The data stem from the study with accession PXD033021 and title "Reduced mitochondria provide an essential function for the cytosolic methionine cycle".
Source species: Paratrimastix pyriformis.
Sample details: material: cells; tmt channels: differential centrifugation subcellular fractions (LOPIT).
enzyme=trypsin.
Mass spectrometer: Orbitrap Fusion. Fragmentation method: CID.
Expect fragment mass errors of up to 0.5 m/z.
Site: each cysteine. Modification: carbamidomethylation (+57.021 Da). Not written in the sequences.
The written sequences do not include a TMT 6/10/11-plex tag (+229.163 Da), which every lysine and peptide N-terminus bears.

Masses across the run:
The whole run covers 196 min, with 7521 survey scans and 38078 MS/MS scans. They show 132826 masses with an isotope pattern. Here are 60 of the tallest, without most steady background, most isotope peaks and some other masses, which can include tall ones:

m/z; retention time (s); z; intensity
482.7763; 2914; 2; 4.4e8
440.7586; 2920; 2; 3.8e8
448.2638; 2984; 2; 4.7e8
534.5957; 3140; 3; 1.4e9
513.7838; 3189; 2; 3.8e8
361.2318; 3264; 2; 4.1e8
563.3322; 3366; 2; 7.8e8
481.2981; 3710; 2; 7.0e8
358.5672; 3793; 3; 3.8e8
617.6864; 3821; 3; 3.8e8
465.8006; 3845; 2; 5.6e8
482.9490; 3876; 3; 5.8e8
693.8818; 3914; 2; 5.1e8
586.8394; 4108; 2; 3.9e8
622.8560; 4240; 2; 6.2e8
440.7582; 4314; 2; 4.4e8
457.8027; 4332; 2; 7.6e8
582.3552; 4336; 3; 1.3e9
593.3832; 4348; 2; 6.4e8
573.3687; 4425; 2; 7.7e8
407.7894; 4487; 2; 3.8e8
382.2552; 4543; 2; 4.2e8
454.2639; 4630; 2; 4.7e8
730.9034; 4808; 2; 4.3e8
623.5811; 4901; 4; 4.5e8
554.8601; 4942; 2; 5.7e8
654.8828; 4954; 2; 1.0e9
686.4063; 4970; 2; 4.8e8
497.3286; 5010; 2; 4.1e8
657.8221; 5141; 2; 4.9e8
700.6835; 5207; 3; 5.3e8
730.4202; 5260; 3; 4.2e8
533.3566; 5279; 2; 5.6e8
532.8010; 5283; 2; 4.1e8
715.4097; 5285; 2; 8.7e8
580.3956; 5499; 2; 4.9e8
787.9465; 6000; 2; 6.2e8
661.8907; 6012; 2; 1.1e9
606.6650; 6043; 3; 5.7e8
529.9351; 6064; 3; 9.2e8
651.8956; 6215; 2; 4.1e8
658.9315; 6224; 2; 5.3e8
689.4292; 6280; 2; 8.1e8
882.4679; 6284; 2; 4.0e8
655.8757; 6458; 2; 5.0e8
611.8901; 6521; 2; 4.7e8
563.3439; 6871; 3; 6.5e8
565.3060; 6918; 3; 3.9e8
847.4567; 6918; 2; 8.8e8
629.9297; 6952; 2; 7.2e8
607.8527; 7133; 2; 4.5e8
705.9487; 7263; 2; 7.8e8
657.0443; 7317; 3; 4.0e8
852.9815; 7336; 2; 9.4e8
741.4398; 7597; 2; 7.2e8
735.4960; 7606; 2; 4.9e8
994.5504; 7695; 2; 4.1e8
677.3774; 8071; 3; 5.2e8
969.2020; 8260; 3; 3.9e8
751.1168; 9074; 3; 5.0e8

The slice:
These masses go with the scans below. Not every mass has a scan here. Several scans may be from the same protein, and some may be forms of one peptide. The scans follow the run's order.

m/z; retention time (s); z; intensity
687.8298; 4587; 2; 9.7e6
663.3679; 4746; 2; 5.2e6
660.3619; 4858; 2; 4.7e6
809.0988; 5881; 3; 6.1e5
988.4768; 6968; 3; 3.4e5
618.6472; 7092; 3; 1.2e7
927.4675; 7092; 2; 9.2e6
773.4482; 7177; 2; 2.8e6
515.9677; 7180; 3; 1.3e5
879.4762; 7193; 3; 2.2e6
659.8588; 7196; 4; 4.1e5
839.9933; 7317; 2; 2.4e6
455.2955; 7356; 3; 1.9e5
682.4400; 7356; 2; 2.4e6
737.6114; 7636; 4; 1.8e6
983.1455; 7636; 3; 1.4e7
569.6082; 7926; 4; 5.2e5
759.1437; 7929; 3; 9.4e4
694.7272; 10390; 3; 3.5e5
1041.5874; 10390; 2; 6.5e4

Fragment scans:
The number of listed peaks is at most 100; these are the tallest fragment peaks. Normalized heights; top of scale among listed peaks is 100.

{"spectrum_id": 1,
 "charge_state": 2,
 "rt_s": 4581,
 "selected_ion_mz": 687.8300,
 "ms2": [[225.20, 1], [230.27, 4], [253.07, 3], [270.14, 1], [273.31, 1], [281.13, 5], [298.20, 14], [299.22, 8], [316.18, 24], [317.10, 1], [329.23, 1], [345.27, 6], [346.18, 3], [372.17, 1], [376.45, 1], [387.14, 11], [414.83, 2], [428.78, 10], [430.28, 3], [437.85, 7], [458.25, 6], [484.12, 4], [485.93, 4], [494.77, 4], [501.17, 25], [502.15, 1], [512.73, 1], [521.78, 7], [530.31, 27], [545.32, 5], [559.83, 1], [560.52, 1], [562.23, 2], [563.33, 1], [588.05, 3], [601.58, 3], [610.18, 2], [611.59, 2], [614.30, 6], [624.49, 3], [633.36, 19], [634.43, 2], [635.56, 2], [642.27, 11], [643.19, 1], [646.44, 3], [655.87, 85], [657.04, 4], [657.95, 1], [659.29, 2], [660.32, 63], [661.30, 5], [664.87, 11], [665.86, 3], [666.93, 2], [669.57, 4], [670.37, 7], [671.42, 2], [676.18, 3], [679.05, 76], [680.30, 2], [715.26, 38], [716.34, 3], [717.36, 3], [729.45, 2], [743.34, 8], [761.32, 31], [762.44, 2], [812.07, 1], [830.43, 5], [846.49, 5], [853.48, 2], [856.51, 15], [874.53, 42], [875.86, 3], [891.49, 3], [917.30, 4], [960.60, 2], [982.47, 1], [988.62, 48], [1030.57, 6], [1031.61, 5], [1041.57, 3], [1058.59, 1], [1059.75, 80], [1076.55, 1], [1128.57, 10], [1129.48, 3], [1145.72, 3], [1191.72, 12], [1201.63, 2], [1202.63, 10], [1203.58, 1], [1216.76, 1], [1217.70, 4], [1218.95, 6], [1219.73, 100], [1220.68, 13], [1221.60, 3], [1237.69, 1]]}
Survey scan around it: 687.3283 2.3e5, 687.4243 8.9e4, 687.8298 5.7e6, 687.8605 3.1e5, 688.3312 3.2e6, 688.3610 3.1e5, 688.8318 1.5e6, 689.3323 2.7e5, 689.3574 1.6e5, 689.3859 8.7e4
Candidate sequences: {"DLSDTINACH": "near certain"}
Source protein: Cobalamin synthesis protein P47K (PAPYR_6463, A0ABQ8UME8)
Matched peaks:
- 316.18: y2
- 387.14: y3
- 501.17: y4
- 614.30: y5
- 715.26: y6
- 830.43: y7
- 917.30: y8
- 1030.57: y9
- 345.27: b1
- 458.25: b2
- 545.32: b3
- 660.32: b4
- 761.32: b5
- 874.53: b6
- 988.62: b7
- 1059.75: b8
- 1219.73: b9
- 298.20: y2-H2O
- 484.12: y4-NH3
- 642.27: b4-H2O
- 743.34: b5-H2O
- 856.51: b6-H2O
- 1041.57: b8-H2O
- 1201.63: b9-H2O
- 1202.63: b9-NH3
- 430.28: a2
- 846.49: a6
- 679.05: prec-H2O(2+)
- 502.15: y4 M+1
- 643.19: b4-H2O M+1
- 661.30: b4 M+1
- 716.34: y6 M+1
- 762.44: b5 M+1
- 1203.58: b9-NH3 M+1
- 1220.68: b9 M+1

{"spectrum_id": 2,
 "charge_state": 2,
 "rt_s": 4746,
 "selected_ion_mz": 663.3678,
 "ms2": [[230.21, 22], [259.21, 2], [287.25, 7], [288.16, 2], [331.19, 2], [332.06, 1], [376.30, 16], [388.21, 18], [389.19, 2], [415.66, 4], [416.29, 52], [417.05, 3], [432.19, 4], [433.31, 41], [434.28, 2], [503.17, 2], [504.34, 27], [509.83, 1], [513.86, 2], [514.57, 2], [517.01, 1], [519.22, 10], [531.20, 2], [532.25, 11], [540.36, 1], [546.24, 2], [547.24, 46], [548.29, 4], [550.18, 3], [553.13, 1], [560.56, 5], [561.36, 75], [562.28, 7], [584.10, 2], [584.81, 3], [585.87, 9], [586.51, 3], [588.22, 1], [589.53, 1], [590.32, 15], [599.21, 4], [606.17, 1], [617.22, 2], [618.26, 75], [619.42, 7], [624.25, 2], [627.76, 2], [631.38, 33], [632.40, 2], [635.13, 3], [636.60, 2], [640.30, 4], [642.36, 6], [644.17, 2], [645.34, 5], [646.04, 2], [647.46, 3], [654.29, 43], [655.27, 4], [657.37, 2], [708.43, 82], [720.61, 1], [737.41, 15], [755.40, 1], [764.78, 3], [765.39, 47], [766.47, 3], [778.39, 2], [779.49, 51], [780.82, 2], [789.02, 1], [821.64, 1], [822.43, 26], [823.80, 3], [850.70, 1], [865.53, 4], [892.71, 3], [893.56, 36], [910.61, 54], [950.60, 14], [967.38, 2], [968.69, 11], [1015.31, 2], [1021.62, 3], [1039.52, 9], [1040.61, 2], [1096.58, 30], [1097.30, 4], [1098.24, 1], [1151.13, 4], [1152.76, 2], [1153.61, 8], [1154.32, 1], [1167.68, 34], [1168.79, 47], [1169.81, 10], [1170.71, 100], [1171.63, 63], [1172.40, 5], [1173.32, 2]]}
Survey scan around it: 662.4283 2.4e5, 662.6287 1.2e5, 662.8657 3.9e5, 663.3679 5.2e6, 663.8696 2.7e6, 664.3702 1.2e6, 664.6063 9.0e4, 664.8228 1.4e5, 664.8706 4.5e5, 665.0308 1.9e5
Candidate sequences: {"GEMAFGAGK": "near certain"}
Source protein: Cobalamin synthesis protein P47K (PAPYR_6463, A0ABQ8UME8)
Matched peaks:
- 376.30: y1
- 433.31: y2
- 504.34: y3
- 561.36: y4
- 708.43: y5
- 779.49: y6
- 910.61: y7
- 1039.52: y8
- 287.25: b1
- 416.29: b2
- 547.24: b3
- 618.26: b4
- 765.39: b5
- 822.43: b6
- 893.56: b7
- 950.60: b8
- 1021.62: y8-H2O
- 259.21: a1
- 388.21: a2
- 519.22: a3
- 590.32: a4
- 737.41: a5
- 865.53: a7
- 654.29: prec-H2O(2+)
- 434.28: y2 M+1
- 548.29: b3 M+1
- 562.28: y4 M+1
- 619.42: b4 M+1
- 766.47: b5 M+1
- 1040.61: y8 M+1

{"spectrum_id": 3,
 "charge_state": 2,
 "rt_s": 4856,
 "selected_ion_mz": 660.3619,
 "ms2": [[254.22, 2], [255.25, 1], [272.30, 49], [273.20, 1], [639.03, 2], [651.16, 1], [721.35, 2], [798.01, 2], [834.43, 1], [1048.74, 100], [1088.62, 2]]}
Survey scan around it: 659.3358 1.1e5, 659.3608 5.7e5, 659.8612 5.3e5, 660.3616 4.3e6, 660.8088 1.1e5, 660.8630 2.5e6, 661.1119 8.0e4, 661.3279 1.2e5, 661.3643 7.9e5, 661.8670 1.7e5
Candidate sequences: {"YGAAEIVDPR": "very likely"}
Source protein: Cobalamin synthesis protein P47K (PAPYR_6463, A0ABQ8UME8)
Matched peaks:
- 272.30: y2
- 721.35: b5
- 834.43: b6
- 1048.74: b8
- 254.22: y2-H2O

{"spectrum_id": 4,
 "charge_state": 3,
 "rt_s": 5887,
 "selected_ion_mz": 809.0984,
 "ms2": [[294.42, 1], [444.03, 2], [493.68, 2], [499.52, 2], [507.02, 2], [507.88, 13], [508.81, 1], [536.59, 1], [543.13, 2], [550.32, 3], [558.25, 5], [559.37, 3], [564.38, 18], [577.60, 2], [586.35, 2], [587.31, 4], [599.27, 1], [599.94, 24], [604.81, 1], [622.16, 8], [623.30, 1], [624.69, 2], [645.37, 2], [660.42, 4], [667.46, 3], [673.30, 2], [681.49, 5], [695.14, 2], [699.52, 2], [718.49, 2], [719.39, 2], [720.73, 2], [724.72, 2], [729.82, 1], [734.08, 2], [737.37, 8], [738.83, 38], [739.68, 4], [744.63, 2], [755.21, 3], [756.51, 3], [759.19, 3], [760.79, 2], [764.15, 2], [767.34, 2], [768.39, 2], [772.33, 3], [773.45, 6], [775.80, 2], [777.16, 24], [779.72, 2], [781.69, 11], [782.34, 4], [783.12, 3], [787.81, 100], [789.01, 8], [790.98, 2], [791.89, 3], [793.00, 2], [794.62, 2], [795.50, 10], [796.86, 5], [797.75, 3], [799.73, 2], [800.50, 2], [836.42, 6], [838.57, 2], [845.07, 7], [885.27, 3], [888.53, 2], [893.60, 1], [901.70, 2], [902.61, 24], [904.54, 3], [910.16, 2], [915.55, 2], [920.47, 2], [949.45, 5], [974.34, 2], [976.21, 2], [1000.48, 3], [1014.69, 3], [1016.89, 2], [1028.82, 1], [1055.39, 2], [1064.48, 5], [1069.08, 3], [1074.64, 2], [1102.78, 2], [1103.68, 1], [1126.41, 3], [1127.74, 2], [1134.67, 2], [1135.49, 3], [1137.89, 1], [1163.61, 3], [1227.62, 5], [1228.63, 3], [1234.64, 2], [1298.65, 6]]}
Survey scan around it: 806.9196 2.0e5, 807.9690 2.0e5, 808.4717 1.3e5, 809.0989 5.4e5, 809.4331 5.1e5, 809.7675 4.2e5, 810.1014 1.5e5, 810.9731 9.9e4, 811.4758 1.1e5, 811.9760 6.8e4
Candidate sequences: {"KPTTQIAYDLVDM[+15.9949]GENR": "near certain"}
Source protein: Cobalamin synthesis protein P47K (PAPYR_6463, A0ABQ8UME8)
Matched peaks:
- 622.16: y5
- 737.37: y6
- 836.42: y7
- 949.45: y8
- 1064.48: y9
- 1227.62: y10
- 1298.65: y11
- 1014.69: b5
- 507.88: b5(2+)
- 1127.74: b6
- 564.38: b6(2+)
- 599.94: b7(2+)
- 681.49: b8(2+)
- 738.83: b9(2+)
- 795.50: b10(2+)
- 845.07: b11(2+)
- 902.61: b12(2+)
- 976.21: b13(2+)
- 1069.08: b15(2+)
- 719.39: y6-H2O
- 667.46: b2-NH3
- 623.30: y5 M+1
- 1228.63: y10 M+1

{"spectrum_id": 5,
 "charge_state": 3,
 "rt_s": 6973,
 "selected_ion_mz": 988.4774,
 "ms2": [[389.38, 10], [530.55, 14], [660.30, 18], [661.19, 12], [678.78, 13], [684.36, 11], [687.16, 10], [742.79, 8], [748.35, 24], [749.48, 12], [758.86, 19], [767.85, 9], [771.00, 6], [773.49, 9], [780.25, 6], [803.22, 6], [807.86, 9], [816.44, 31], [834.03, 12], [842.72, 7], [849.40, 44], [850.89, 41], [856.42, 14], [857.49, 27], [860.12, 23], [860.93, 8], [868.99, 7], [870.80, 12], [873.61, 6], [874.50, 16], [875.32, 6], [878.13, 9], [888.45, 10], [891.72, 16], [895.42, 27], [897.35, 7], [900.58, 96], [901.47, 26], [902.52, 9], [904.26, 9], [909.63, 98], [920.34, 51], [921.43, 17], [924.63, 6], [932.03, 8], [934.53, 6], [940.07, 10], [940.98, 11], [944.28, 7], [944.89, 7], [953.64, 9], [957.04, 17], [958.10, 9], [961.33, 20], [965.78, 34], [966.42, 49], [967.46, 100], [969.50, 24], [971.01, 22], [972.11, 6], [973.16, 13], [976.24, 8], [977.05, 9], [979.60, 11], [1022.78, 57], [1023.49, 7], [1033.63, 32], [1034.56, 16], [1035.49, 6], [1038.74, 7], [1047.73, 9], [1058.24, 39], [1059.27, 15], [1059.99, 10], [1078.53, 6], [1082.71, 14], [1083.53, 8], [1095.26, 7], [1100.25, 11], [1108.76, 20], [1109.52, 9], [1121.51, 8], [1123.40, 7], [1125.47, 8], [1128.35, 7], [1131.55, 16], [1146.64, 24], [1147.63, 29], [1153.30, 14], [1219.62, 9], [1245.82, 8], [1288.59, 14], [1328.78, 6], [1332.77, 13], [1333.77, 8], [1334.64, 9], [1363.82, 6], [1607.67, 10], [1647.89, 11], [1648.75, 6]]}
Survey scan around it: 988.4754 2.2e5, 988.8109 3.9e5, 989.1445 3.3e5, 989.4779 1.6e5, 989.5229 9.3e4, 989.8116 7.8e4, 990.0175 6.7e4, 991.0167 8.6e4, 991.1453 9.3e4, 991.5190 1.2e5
Compared with scan 1, the neutral mass is about 1588.76 Da heavier. The peaks in common include that scan's b4, b6 and b9.
Candidate sequences: {"DLSDTINACHCDSVIIATPM[+15.9949]DLTR": "near certain"}
Source protein: Cobalamin synthesis protein P47K (PAPYR_6463, A0ABQ8UME8)
Matched peaks:
- 389.38: y3
- 748.35: y6
- 849.40: y7
- 920.34: y8
- 1033.63: y9
- 1146.64: y10
- 1245.82: y11
- 1332.77: y12
- 1607.67: y14
- 660.30: b4
- 874.50: b6
- 1219.62: b9
- 678.78: b10(2+)
- 758.86: b11(2+)
- 816.44: b12(2+)
- 860.12: b13(2+)
- 909.63: b14(2+)
- 966.42: b15(2+)
- 1022.78: b16(2+)
- 1058.24: b17(2+)
- 1108.76: b18(2+)
- 979.60: y17-H2O(2+)
- 856.42: b6-H2O
- 850.89: b13-H2O(2+)
- 900.58: b14-H2O(2+)
- 957.04: b15-H2O(2+)
- 749.48: y6 M+1
- 875.32: b6 M+1
- 921.43: y8 M+1
- 1034.56: y9 M+1
- 1333.77: y12 M+1

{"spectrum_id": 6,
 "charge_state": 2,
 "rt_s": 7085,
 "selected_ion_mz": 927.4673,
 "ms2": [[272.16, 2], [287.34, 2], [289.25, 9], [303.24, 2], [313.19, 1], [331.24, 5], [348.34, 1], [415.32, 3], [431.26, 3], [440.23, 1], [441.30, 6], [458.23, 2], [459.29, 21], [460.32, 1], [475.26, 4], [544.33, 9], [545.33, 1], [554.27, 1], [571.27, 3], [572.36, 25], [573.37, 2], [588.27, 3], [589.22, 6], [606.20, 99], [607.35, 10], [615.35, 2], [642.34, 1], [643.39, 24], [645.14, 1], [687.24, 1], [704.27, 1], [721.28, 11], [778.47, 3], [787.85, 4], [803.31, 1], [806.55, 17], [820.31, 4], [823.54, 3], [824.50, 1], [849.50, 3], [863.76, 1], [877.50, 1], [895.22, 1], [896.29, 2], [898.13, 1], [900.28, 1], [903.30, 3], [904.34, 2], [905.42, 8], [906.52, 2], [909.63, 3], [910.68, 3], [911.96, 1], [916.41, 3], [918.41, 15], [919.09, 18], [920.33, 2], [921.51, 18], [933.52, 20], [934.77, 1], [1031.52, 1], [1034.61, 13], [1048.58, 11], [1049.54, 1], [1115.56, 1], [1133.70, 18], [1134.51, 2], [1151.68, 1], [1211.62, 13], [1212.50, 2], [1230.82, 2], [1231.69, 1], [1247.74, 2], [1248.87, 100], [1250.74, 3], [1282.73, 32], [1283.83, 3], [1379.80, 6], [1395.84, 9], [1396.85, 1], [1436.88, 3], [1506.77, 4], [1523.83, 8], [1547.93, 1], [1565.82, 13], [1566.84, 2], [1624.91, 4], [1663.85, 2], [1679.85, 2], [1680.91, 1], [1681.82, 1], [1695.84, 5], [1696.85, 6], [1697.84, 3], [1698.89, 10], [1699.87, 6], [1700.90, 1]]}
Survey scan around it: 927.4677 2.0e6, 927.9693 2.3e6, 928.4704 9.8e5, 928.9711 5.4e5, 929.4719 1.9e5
Candidate sequences: {"TQIAYDLVDMGENR": "near certain"}
Source protein: Cobalamin synthesis protein P47K (PAPYR_6463, A0ABQ8UME8)
Matched peaks:
- 289.25: y2
- 475.26: y4
- 721.28: y6
- 820.31: y7
- 933.52: y8
- 1048.58: y9
- 1211.62: y10
- 1282.73: y11
- 1395.84: y12
- 1523.83: y13
- 331.24: b1
- 459.29: b2
- 572.36: b3
- 643.39: b4
- 806.55: b5
- 921.51: b6
- 1034.61: b7
- 1133.70: b8
- 1248.87: b9
- 1379.80: b10
- 1436.88: b11
- 1565.82: b12
- 1679.85: b13
- 458.23: y4-NH3
- 588.27: y5-H2O
- 589.22: y5-NH3
- 916.41: y8-NH3
- 1506.77: y13-NH3
- 441.30: b2-H2O
- 1230.82: b9-H2O
- 431.26: a2
- 544.33: a3
- 778.47: a5
- 606.20: y5 or y10(2+)
- 918.41: prec-H2O(2+)
- 460.32: b2 M+1
- 573.37: b3 M+1
- 1049.54: y9 M+1
- 1134.51: b8 M+1
- 1212.50: y10 M+1
- 1283.83: y11 M+1
- 1396.85: y12 M+1
- 1566.84: b12 M+1
- 1680.91: b13 M+1

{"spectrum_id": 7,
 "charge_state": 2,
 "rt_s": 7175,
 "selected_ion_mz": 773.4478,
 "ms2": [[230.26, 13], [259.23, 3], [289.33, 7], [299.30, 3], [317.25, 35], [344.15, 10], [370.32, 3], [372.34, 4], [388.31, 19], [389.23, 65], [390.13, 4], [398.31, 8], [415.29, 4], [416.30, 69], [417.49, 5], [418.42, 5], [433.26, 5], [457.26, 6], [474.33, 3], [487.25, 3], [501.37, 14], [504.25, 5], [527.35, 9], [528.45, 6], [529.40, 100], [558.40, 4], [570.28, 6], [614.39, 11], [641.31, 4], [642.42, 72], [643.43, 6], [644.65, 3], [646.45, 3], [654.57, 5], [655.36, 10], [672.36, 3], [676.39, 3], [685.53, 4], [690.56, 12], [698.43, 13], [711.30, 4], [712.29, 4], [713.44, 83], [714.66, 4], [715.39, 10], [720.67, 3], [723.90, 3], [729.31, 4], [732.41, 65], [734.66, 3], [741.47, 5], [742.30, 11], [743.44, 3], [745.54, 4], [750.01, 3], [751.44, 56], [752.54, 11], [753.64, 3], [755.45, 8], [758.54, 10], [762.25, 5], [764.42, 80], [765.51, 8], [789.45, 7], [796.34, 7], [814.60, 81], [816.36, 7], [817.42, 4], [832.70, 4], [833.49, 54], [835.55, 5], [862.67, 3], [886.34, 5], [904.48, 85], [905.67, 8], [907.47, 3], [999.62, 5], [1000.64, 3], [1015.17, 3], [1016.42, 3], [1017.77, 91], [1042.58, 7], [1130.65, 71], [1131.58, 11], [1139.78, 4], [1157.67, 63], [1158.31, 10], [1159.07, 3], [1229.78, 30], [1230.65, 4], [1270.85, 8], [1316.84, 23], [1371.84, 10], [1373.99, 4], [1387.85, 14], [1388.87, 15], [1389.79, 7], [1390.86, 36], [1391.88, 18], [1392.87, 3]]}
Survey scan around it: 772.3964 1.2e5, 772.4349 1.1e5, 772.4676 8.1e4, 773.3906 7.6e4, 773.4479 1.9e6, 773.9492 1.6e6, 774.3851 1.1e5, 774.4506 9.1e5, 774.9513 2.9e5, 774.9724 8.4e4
Candidate sequences: {"SVIIATPMDLTR": "near certain"}
Source protein: Cobalamin synthesis protein P47K (PAPYR_6463, A0ABQ8UME8)
Matched peaks:
- 389.23: y3
- 504.25: y4
- 732.41: y6
- 833.49: y7
- 904.48: y8
- 1017.77: y9
- 1130.65: y10
- 1229.78: y11
- 317.25: b1
- 416.30: b2
- 529.40: b3
- 642.42: b4
- 713.44: b5
- 814.60: b6
- 1042.58: b8
- 1157.67: b9
- 1270.85: b10
- 1371.84: b11
- 259.23: y2-NH3
- 372.34: y3-NH3
- 487.25: y4-NH3
- 715.39: y6-NH3
- 816.36: y7-NH3
- 999.62: y9-H2O
- 398.31: b2-H2O
- 289.33: a1
- 388.31: a2
- 501.37: a3
- 614.39: a4
- 685.53: a5
- 764.42: prec-H2O(2+)
- 390.13: y3 M+1
- 417.49: b2 M+1
- 643.43: b4 M+1
- 817.42: y7-NH3 M+1
- 905.67: y8 M+1
- 1131.58: y10 M+1
- 1230.65: y11 M+1

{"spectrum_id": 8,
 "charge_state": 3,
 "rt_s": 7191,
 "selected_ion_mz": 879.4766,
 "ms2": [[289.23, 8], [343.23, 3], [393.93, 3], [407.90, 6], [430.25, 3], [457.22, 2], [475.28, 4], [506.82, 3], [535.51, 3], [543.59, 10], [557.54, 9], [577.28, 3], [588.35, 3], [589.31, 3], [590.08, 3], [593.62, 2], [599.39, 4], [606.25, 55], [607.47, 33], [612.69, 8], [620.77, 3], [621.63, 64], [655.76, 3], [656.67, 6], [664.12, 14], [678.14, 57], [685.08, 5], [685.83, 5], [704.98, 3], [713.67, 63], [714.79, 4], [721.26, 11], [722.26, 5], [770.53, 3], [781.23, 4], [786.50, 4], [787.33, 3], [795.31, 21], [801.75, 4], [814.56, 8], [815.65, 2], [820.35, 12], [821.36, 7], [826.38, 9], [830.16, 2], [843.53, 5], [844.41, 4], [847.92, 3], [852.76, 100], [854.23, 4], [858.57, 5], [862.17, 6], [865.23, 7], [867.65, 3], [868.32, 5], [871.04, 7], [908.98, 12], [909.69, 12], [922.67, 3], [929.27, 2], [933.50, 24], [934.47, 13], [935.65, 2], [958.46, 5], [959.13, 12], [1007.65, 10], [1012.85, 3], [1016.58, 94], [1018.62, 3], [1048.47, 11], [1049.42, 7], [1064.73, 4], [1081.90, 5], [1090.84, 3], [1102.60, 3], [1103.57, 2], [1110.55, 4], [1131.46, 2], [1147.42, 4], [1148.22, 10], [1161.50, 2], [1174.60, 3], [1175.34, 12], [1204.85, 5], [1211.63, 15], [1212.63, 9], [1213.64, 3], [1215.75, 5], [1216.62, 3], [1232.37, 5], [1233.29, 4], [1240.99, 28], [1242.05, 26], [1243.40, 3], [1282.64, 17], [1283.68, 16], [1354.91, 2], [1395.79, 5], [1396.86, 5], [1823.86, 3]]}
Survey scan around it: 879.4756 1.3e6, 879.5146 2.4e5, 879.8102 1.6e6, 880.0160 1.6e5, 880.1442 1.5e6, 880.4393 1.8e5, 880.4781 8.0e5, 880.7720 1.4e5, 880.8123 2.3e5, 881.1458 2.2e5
Relative to scan 6, this peptide measures about 782.49 Da heavier. The peaks in common include scan 6's y4, y6, y7, y8, y9, y10, y11 and y12. Shifted by that mass: scan 6's b3 to 1354.91 (b8 here).
Candidate sequences: {"INKPTTQIAYDLVDMGENR": "near certain"}
Source protein: Cobalamin synthesis protein P47K (PAPYR_6463, A0ABQ8UME8)
Matched peaks:
- 289.23: y2
- 475.28: y4
- 606.25: y5
- 721.26: y6
- 820.35: y7
- 933.50: y8
- 1048.47: y9
- 1211.63: y10
- 1282.64: y11
- 1395.79: y12
- 343.23: b1
- 814.56: b3
- 407.90: b3(2+)
- 506.82: b5(2+)
- 557.54: b6(2+)
- 621.63: b7(2+)
- 1354.91: b8
- 678.14: b8(2+)
- 713.67: b9(2+)
- 795.31: b10(2+)
- 852.76: b11(2+)
- 908.98: b12(2+)
- 1016.58: b14(2+)
- 1174.60: b17(2+)
- 588.35: y5-H2O
- 722.26: y6 M+1
- 815.65: b3 M+1
- 821.36: y7 M+1
- 934.47: y8 M+1
- 1049.42: y9 M+1
- 1212.63: y10 M+1
- 1283.68: y11 M+1
- 1396.86: y12 M+1

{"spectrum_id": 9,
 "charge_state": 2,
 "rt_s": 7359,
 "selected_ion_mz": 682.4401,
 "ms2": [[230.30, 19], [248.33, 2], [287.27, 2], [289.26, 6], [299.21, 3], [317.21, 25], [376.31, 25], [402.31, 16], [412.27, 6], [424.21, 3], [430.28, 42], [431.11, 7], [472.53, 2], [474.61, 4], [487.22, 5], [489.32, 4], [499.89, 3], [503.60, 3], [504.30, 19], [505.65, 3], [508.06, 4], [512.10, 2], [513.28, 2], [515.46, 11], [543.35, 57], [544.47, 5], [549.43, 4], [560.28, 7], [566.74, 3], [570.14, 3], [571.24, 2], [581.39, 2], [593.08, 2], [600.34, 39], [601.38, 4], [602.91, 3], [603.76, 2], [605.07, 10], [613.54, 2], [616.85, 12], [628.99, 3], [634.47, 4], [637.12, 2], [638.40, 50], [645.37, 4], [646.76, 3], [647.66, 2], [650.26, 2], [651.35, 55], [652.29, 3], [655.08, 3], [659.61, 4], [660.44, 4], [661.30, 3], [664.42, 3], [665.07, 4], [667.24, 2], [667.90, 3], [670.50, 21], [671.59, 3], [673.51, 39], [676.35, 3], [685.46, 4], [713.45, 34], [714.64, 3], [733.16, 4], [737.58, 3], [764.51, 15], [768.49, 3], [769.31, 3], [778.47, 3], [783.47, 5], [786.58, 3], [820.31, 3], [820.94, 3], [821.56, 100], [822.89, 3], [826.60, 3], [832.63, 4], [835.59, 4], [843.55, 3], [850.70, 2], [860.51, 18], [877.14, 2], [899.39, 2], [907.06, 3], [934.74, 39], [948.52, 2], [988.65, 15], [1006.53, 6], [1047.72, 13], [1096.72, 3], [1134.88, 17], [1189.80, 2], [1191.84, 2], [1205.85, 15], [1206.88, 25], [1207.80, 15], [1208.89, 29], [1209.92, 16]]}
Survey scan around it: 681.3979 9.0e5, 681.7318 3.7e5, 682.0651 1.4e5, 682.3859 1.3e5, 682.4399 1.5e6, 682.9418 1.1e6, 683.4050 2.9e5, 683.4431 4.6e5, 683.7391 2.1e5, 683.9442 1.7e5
Candidate sequences: {"SLIGIFQK": "near certain"}
Source protein: Cobalamin synthesis protein P47K (PAPYR_6463, A0ABQ8UME8)
Matched peaks:
- 376.31: y1
- 504.30: y2
- 651.35: y3
- 764.51: y4
- 821.56: y5
- 934.74: y6
- 1047.72: y7
- 317.21: b1
- 430.28: b2
- 543.35: b3
- 600.34: b4
- 713.45: b5
- 860.51: b6
- 988.65: b7
- 412.27: b2-H2O
- 289.26: a1
- 402.31: a2
- 515.46: a3
- 685.46: a5
- 673.51: prec-H2O(2+)
- 431.11: b2 M+1
- 544.47: b3 M+1
- 601.38: b4 M+1
- 652.29: y3 M+1
- 714.64: b5 M+1

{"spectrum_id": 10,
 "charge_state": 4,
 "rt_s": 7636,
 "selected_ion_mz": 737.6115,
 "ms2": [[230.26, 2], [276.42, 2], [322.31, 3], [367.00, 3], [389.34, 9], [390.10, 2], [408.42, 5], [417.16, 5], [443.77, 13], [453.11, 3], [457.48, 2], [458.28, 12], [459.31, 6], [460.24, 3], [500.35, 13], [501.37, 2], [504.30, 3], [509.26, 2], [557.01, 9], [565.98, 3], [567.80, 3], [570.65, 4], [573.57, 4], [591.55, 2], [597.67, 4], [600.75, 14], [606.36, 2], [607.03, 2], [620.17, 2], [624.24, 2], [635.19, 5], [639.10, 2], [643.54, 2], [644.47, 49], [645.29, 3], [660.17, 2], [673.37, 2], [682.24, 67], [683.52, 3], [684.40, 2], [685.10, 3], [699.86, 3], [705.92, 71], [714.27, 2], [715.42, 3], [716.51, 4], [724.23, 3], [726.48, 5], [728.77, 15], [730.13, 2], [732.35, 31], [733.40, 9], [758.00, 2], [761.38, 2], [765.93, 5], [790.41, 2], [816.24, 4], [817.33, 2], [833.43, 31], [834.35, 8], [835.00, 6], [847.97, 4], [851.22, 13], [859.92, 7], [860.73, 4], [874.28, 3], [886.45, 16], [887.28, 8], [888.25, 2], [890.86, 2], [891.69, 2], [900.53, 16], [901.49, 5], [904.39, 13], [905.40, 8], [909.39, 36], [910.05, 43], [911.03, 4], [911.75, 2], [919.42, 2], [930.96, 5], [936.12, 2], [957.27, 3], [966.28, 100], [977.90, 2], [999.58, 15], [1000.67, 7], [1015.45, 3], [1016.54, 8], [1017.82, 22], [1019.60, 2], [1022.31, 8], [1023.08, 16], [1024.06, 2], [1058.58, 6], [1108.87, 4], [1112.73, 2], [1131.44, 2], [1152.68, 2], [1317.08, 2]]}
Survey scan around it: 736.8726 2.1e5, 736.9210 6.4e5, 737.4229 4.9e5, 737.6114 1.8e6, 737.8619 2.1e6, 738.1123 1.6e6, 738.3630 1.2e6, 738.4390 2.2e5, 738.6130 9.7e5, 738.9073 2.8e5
Compared with scan 5, this peptide measures about 15.99 Da lighter. Shared peaks include that scan's b13(2+), b14(2+), b15(2+) and y3. Moved by the same mass: scan 5's y6 to 732.35, y7 to 833.43, y8 to 904.39.
Candidate sequences: {"DLSDTINACHCDSVIIATPMDLTR": "near certain"}
Source protein: Cobalamin synthesis protein P47K (PAPYR_6463, A0ABQ8UME8)
Matched peaks:
- 389.34: y3
- 504.30: y4
- 732.35: y6
- 833.43: y7
- 904.39: y8
- 509.26: y9(2+)
- 716.51: y13(2+)
- 458.28: b2
- 761.38: b5
- 859.92: b13(2+)
- 909.39: b14(2+)
- 966.28: b15(2+)
- 886.45: y8-H2O
- 999.58: y9-H2O
- 900.53: b14-H2O(2+)
- 851.22: b13-H2O(2+) or b13-NH3(2+)
- 733.40: y6 M+1
- 834.35: y7 M+1
- 887.28: y8-H2O M+1
- 905.40: y8 M+1
- 1000.67: y9-H2O M+1

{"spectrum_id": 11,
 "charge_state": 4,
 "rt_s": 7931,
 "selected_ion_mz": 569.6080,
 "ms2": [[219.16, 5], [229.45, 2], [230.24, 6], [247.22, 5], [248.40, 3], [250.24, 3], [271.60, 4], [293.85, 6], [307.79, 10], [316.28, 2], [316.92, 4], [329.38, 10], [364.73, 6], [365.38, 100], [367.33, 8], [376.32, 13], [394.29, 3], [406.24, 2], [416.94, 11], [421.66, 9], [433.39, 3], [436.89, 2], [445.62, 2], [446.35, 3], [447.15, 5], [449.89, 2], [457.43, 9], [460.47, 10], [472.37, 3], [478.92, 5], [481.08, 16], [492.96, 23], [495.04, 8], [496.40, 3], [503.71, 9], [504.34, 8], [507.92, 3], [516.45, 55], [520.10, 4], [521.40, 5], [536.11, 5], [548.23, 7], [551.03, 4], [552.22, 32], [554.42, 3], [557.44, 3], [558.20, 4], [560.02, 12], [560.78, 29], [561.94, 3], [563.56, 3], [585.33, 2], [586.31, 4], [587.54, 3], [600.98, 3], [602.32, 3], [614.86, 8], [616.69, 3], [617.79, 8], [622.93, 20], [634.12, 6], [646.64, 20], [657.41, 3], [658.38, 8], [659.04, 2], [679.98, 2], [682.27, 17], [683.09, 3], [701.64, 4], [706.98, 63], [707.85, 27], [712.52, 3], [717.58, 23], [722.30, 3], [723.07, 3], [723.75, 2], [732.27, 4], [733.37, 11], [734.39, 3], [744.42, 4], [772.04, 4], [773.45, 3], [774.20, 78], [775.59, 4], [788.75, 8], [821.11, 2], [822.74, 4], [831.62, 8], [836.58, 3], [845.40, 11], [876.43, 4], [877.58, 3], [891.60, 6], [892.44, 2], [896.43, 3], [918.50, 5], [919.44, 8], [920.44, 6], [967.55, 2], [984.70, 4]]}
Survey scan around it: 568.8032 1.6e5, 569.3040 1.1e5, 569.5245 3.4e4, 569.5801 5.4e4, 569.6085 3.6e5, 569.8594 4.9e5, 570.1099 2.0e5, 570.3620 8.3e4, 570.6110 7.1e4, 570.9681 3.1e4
Candidate sequences: {"LRDDIAAFIAQVKK": "near certain"}
Source protein: Cobalamin synthesis protein P47K (PAPYR_6463, A0ABQ8UME8)
Matched peaks:
- 376.32: y1
- 733.37: y2
- 367.33: y2(2+)
- 416.94: y3(2+)
- 481.08: y4(2+)
- 646.64: y7(2+)
- 682.27: y8(2+)
- 717.58: y9(2+)
- 774.20: y10(2+)
- 307.79: b3(2+)
- 365.38: b4(2+)
- 421.66: b5(2+)
- 457.43: b6(2+)
- 984.70: b7
- 492.96: b7(2+)
- 622.93: b9(2+)
- 658.38: b10(2+)
- 516.45: y10(3+) or y5(2+)
- 734.39: y2 M+1

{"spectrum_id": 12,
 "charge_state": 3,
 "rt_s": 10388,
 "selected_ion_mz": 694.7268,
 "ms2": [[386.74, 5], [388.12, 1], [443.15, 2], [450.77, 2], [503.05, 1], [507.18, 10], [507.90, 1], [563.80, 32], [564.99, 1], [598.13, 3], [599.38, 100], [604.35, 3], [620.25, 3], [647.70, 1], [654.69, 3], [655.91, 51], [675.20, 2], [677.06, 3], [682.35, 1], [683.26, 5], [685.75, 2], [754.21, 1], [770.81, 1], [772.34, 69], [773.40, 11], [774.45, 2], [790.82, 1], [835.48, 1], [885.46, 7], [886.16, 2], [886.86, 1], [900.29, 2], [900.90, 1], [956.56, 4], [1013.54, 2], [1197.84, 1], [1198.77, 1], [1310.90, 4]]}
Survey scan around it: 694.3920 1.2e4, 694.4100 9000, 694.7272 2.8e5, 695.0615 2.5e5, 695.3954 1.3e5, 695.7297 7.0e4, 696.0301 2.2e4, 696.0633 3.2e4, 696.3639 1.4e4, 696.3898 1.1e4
Candidate sequences: {"VDVVEELLALPATDVNR": "near certain"}
Source protein: Uncharacterized protein (PAPYR_4154, A0ABQ8UKM5)
Matched peaks:
- 604.35: y5
- 675.20: y6
- 772.34: y7
- 386.74: y7(2+)
- 885.46: y8
- 956.56: y9
- 450.77: b6(2+)
- 507.18: b7(2+)
- 563.80: b8(2+)
- 599.38: b9(2+)
- 1310.90: b10
- 655.91: b10(2+)
- 773.40: y7 M+1

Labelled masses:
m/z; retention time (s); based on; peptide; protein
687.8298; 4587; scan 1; DLSDTINACH; Cobalamin synthesis protein P47K (A0ABQ8UME8)
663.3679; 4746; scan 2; GEMAFGAGK; Cobalamin synthesis protein P47K (A0ABQ8UME8)
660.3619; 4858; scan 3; YGAAEIVDPR; Cobalamin synthesis protein P47K (A0ABQ8UME8)
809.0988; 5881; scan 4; KPTTQIAYDLVDM[+15.9949]GENR; Cobalamin synthesis protein P47K (A0ABQ8UME8)
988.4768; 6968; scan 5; DLSDTINACHCDSVIIATPM[+15.9949]DLTR; Cobalamin synthesis protein P47K (A0ABQ8UME8)
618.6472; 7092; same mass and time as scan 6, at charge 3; TQIAYDLVDMGENR; Cobalamin synthesis protein P47K (A0ABQ8UME8)
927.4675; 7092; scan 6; TQIAYDLVDMGENR; Cobalamin synthesis protein P47K (A0ABQ8UME8)
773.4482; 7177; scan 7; SVIIATPMDLTR; Cobalamin synthesis protein P47K (A0ABQ8UME8)
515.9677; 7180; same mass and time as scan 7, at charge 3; SVIIATPMDLTR; Cobalamin synthesis protein P47K (A0ABQ8UME8)
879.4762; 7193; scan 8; INKPTTQIAYDLVDMGENR; Cobalamin synthesis protein P47K (A0ABQ8UME8)
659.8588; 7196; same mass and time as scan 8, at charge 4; INKPTTQIAYDLVDMGENR; Cobalamin synthesis protein P47K (A0ABQ8UME8)
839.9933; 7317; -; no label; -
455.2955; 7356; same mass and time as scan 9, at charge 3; SLIGIFQK; Cobalamin synthesis protein P47K (A0ABQ8UME8)
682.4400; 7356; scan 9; SLIGIFQK; Cobalamin synthesis protein P47K (A0ABQ8UME8)
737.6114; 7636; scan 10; DLSDTINACHCDSVIIATPMDLTR; Cobalamin synthesis protein P47K (A0ABQ8UME8)
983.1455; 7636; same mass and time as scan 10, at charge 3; DLSDTINACHCDSVIIATPMDLTR; Cobalamin synthesis protein P47K (A0ABQ8UME8)
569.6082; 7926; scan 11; LRDDIAAFIAQVKK; Cobalamin synthesis protein P47K (A0ABQ8UME8)
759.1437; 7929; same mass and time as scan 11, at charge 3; LRDDIAAFIAQVKK; Cobalamin synthesis protein P47K (A0ABQ8UME8)
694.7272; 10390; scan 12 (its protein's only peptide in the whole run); VDVVEELLALPATDVNR; Uncharacterized protein (A0ABQ8UKM5) (rests on one peptide)
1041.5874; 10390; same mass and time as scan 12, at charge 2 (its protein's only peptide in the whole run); VDVVEELLALPATDVNR; Uncharacterized protein (A0ABQ8UKM5) (rests on one peptide)

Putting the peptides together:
- Scans 1, 2, 3, 4, 5, 6, 7, 8, 9, 10 and 11: 10 peptides of Cobalamin synthesis protein P47K (PAPYR_6463, A0ABQ8UME8). These scans cover residues 888-896, 902-911, 917-924, 944-967 and 971-1003 of its 1007 residues.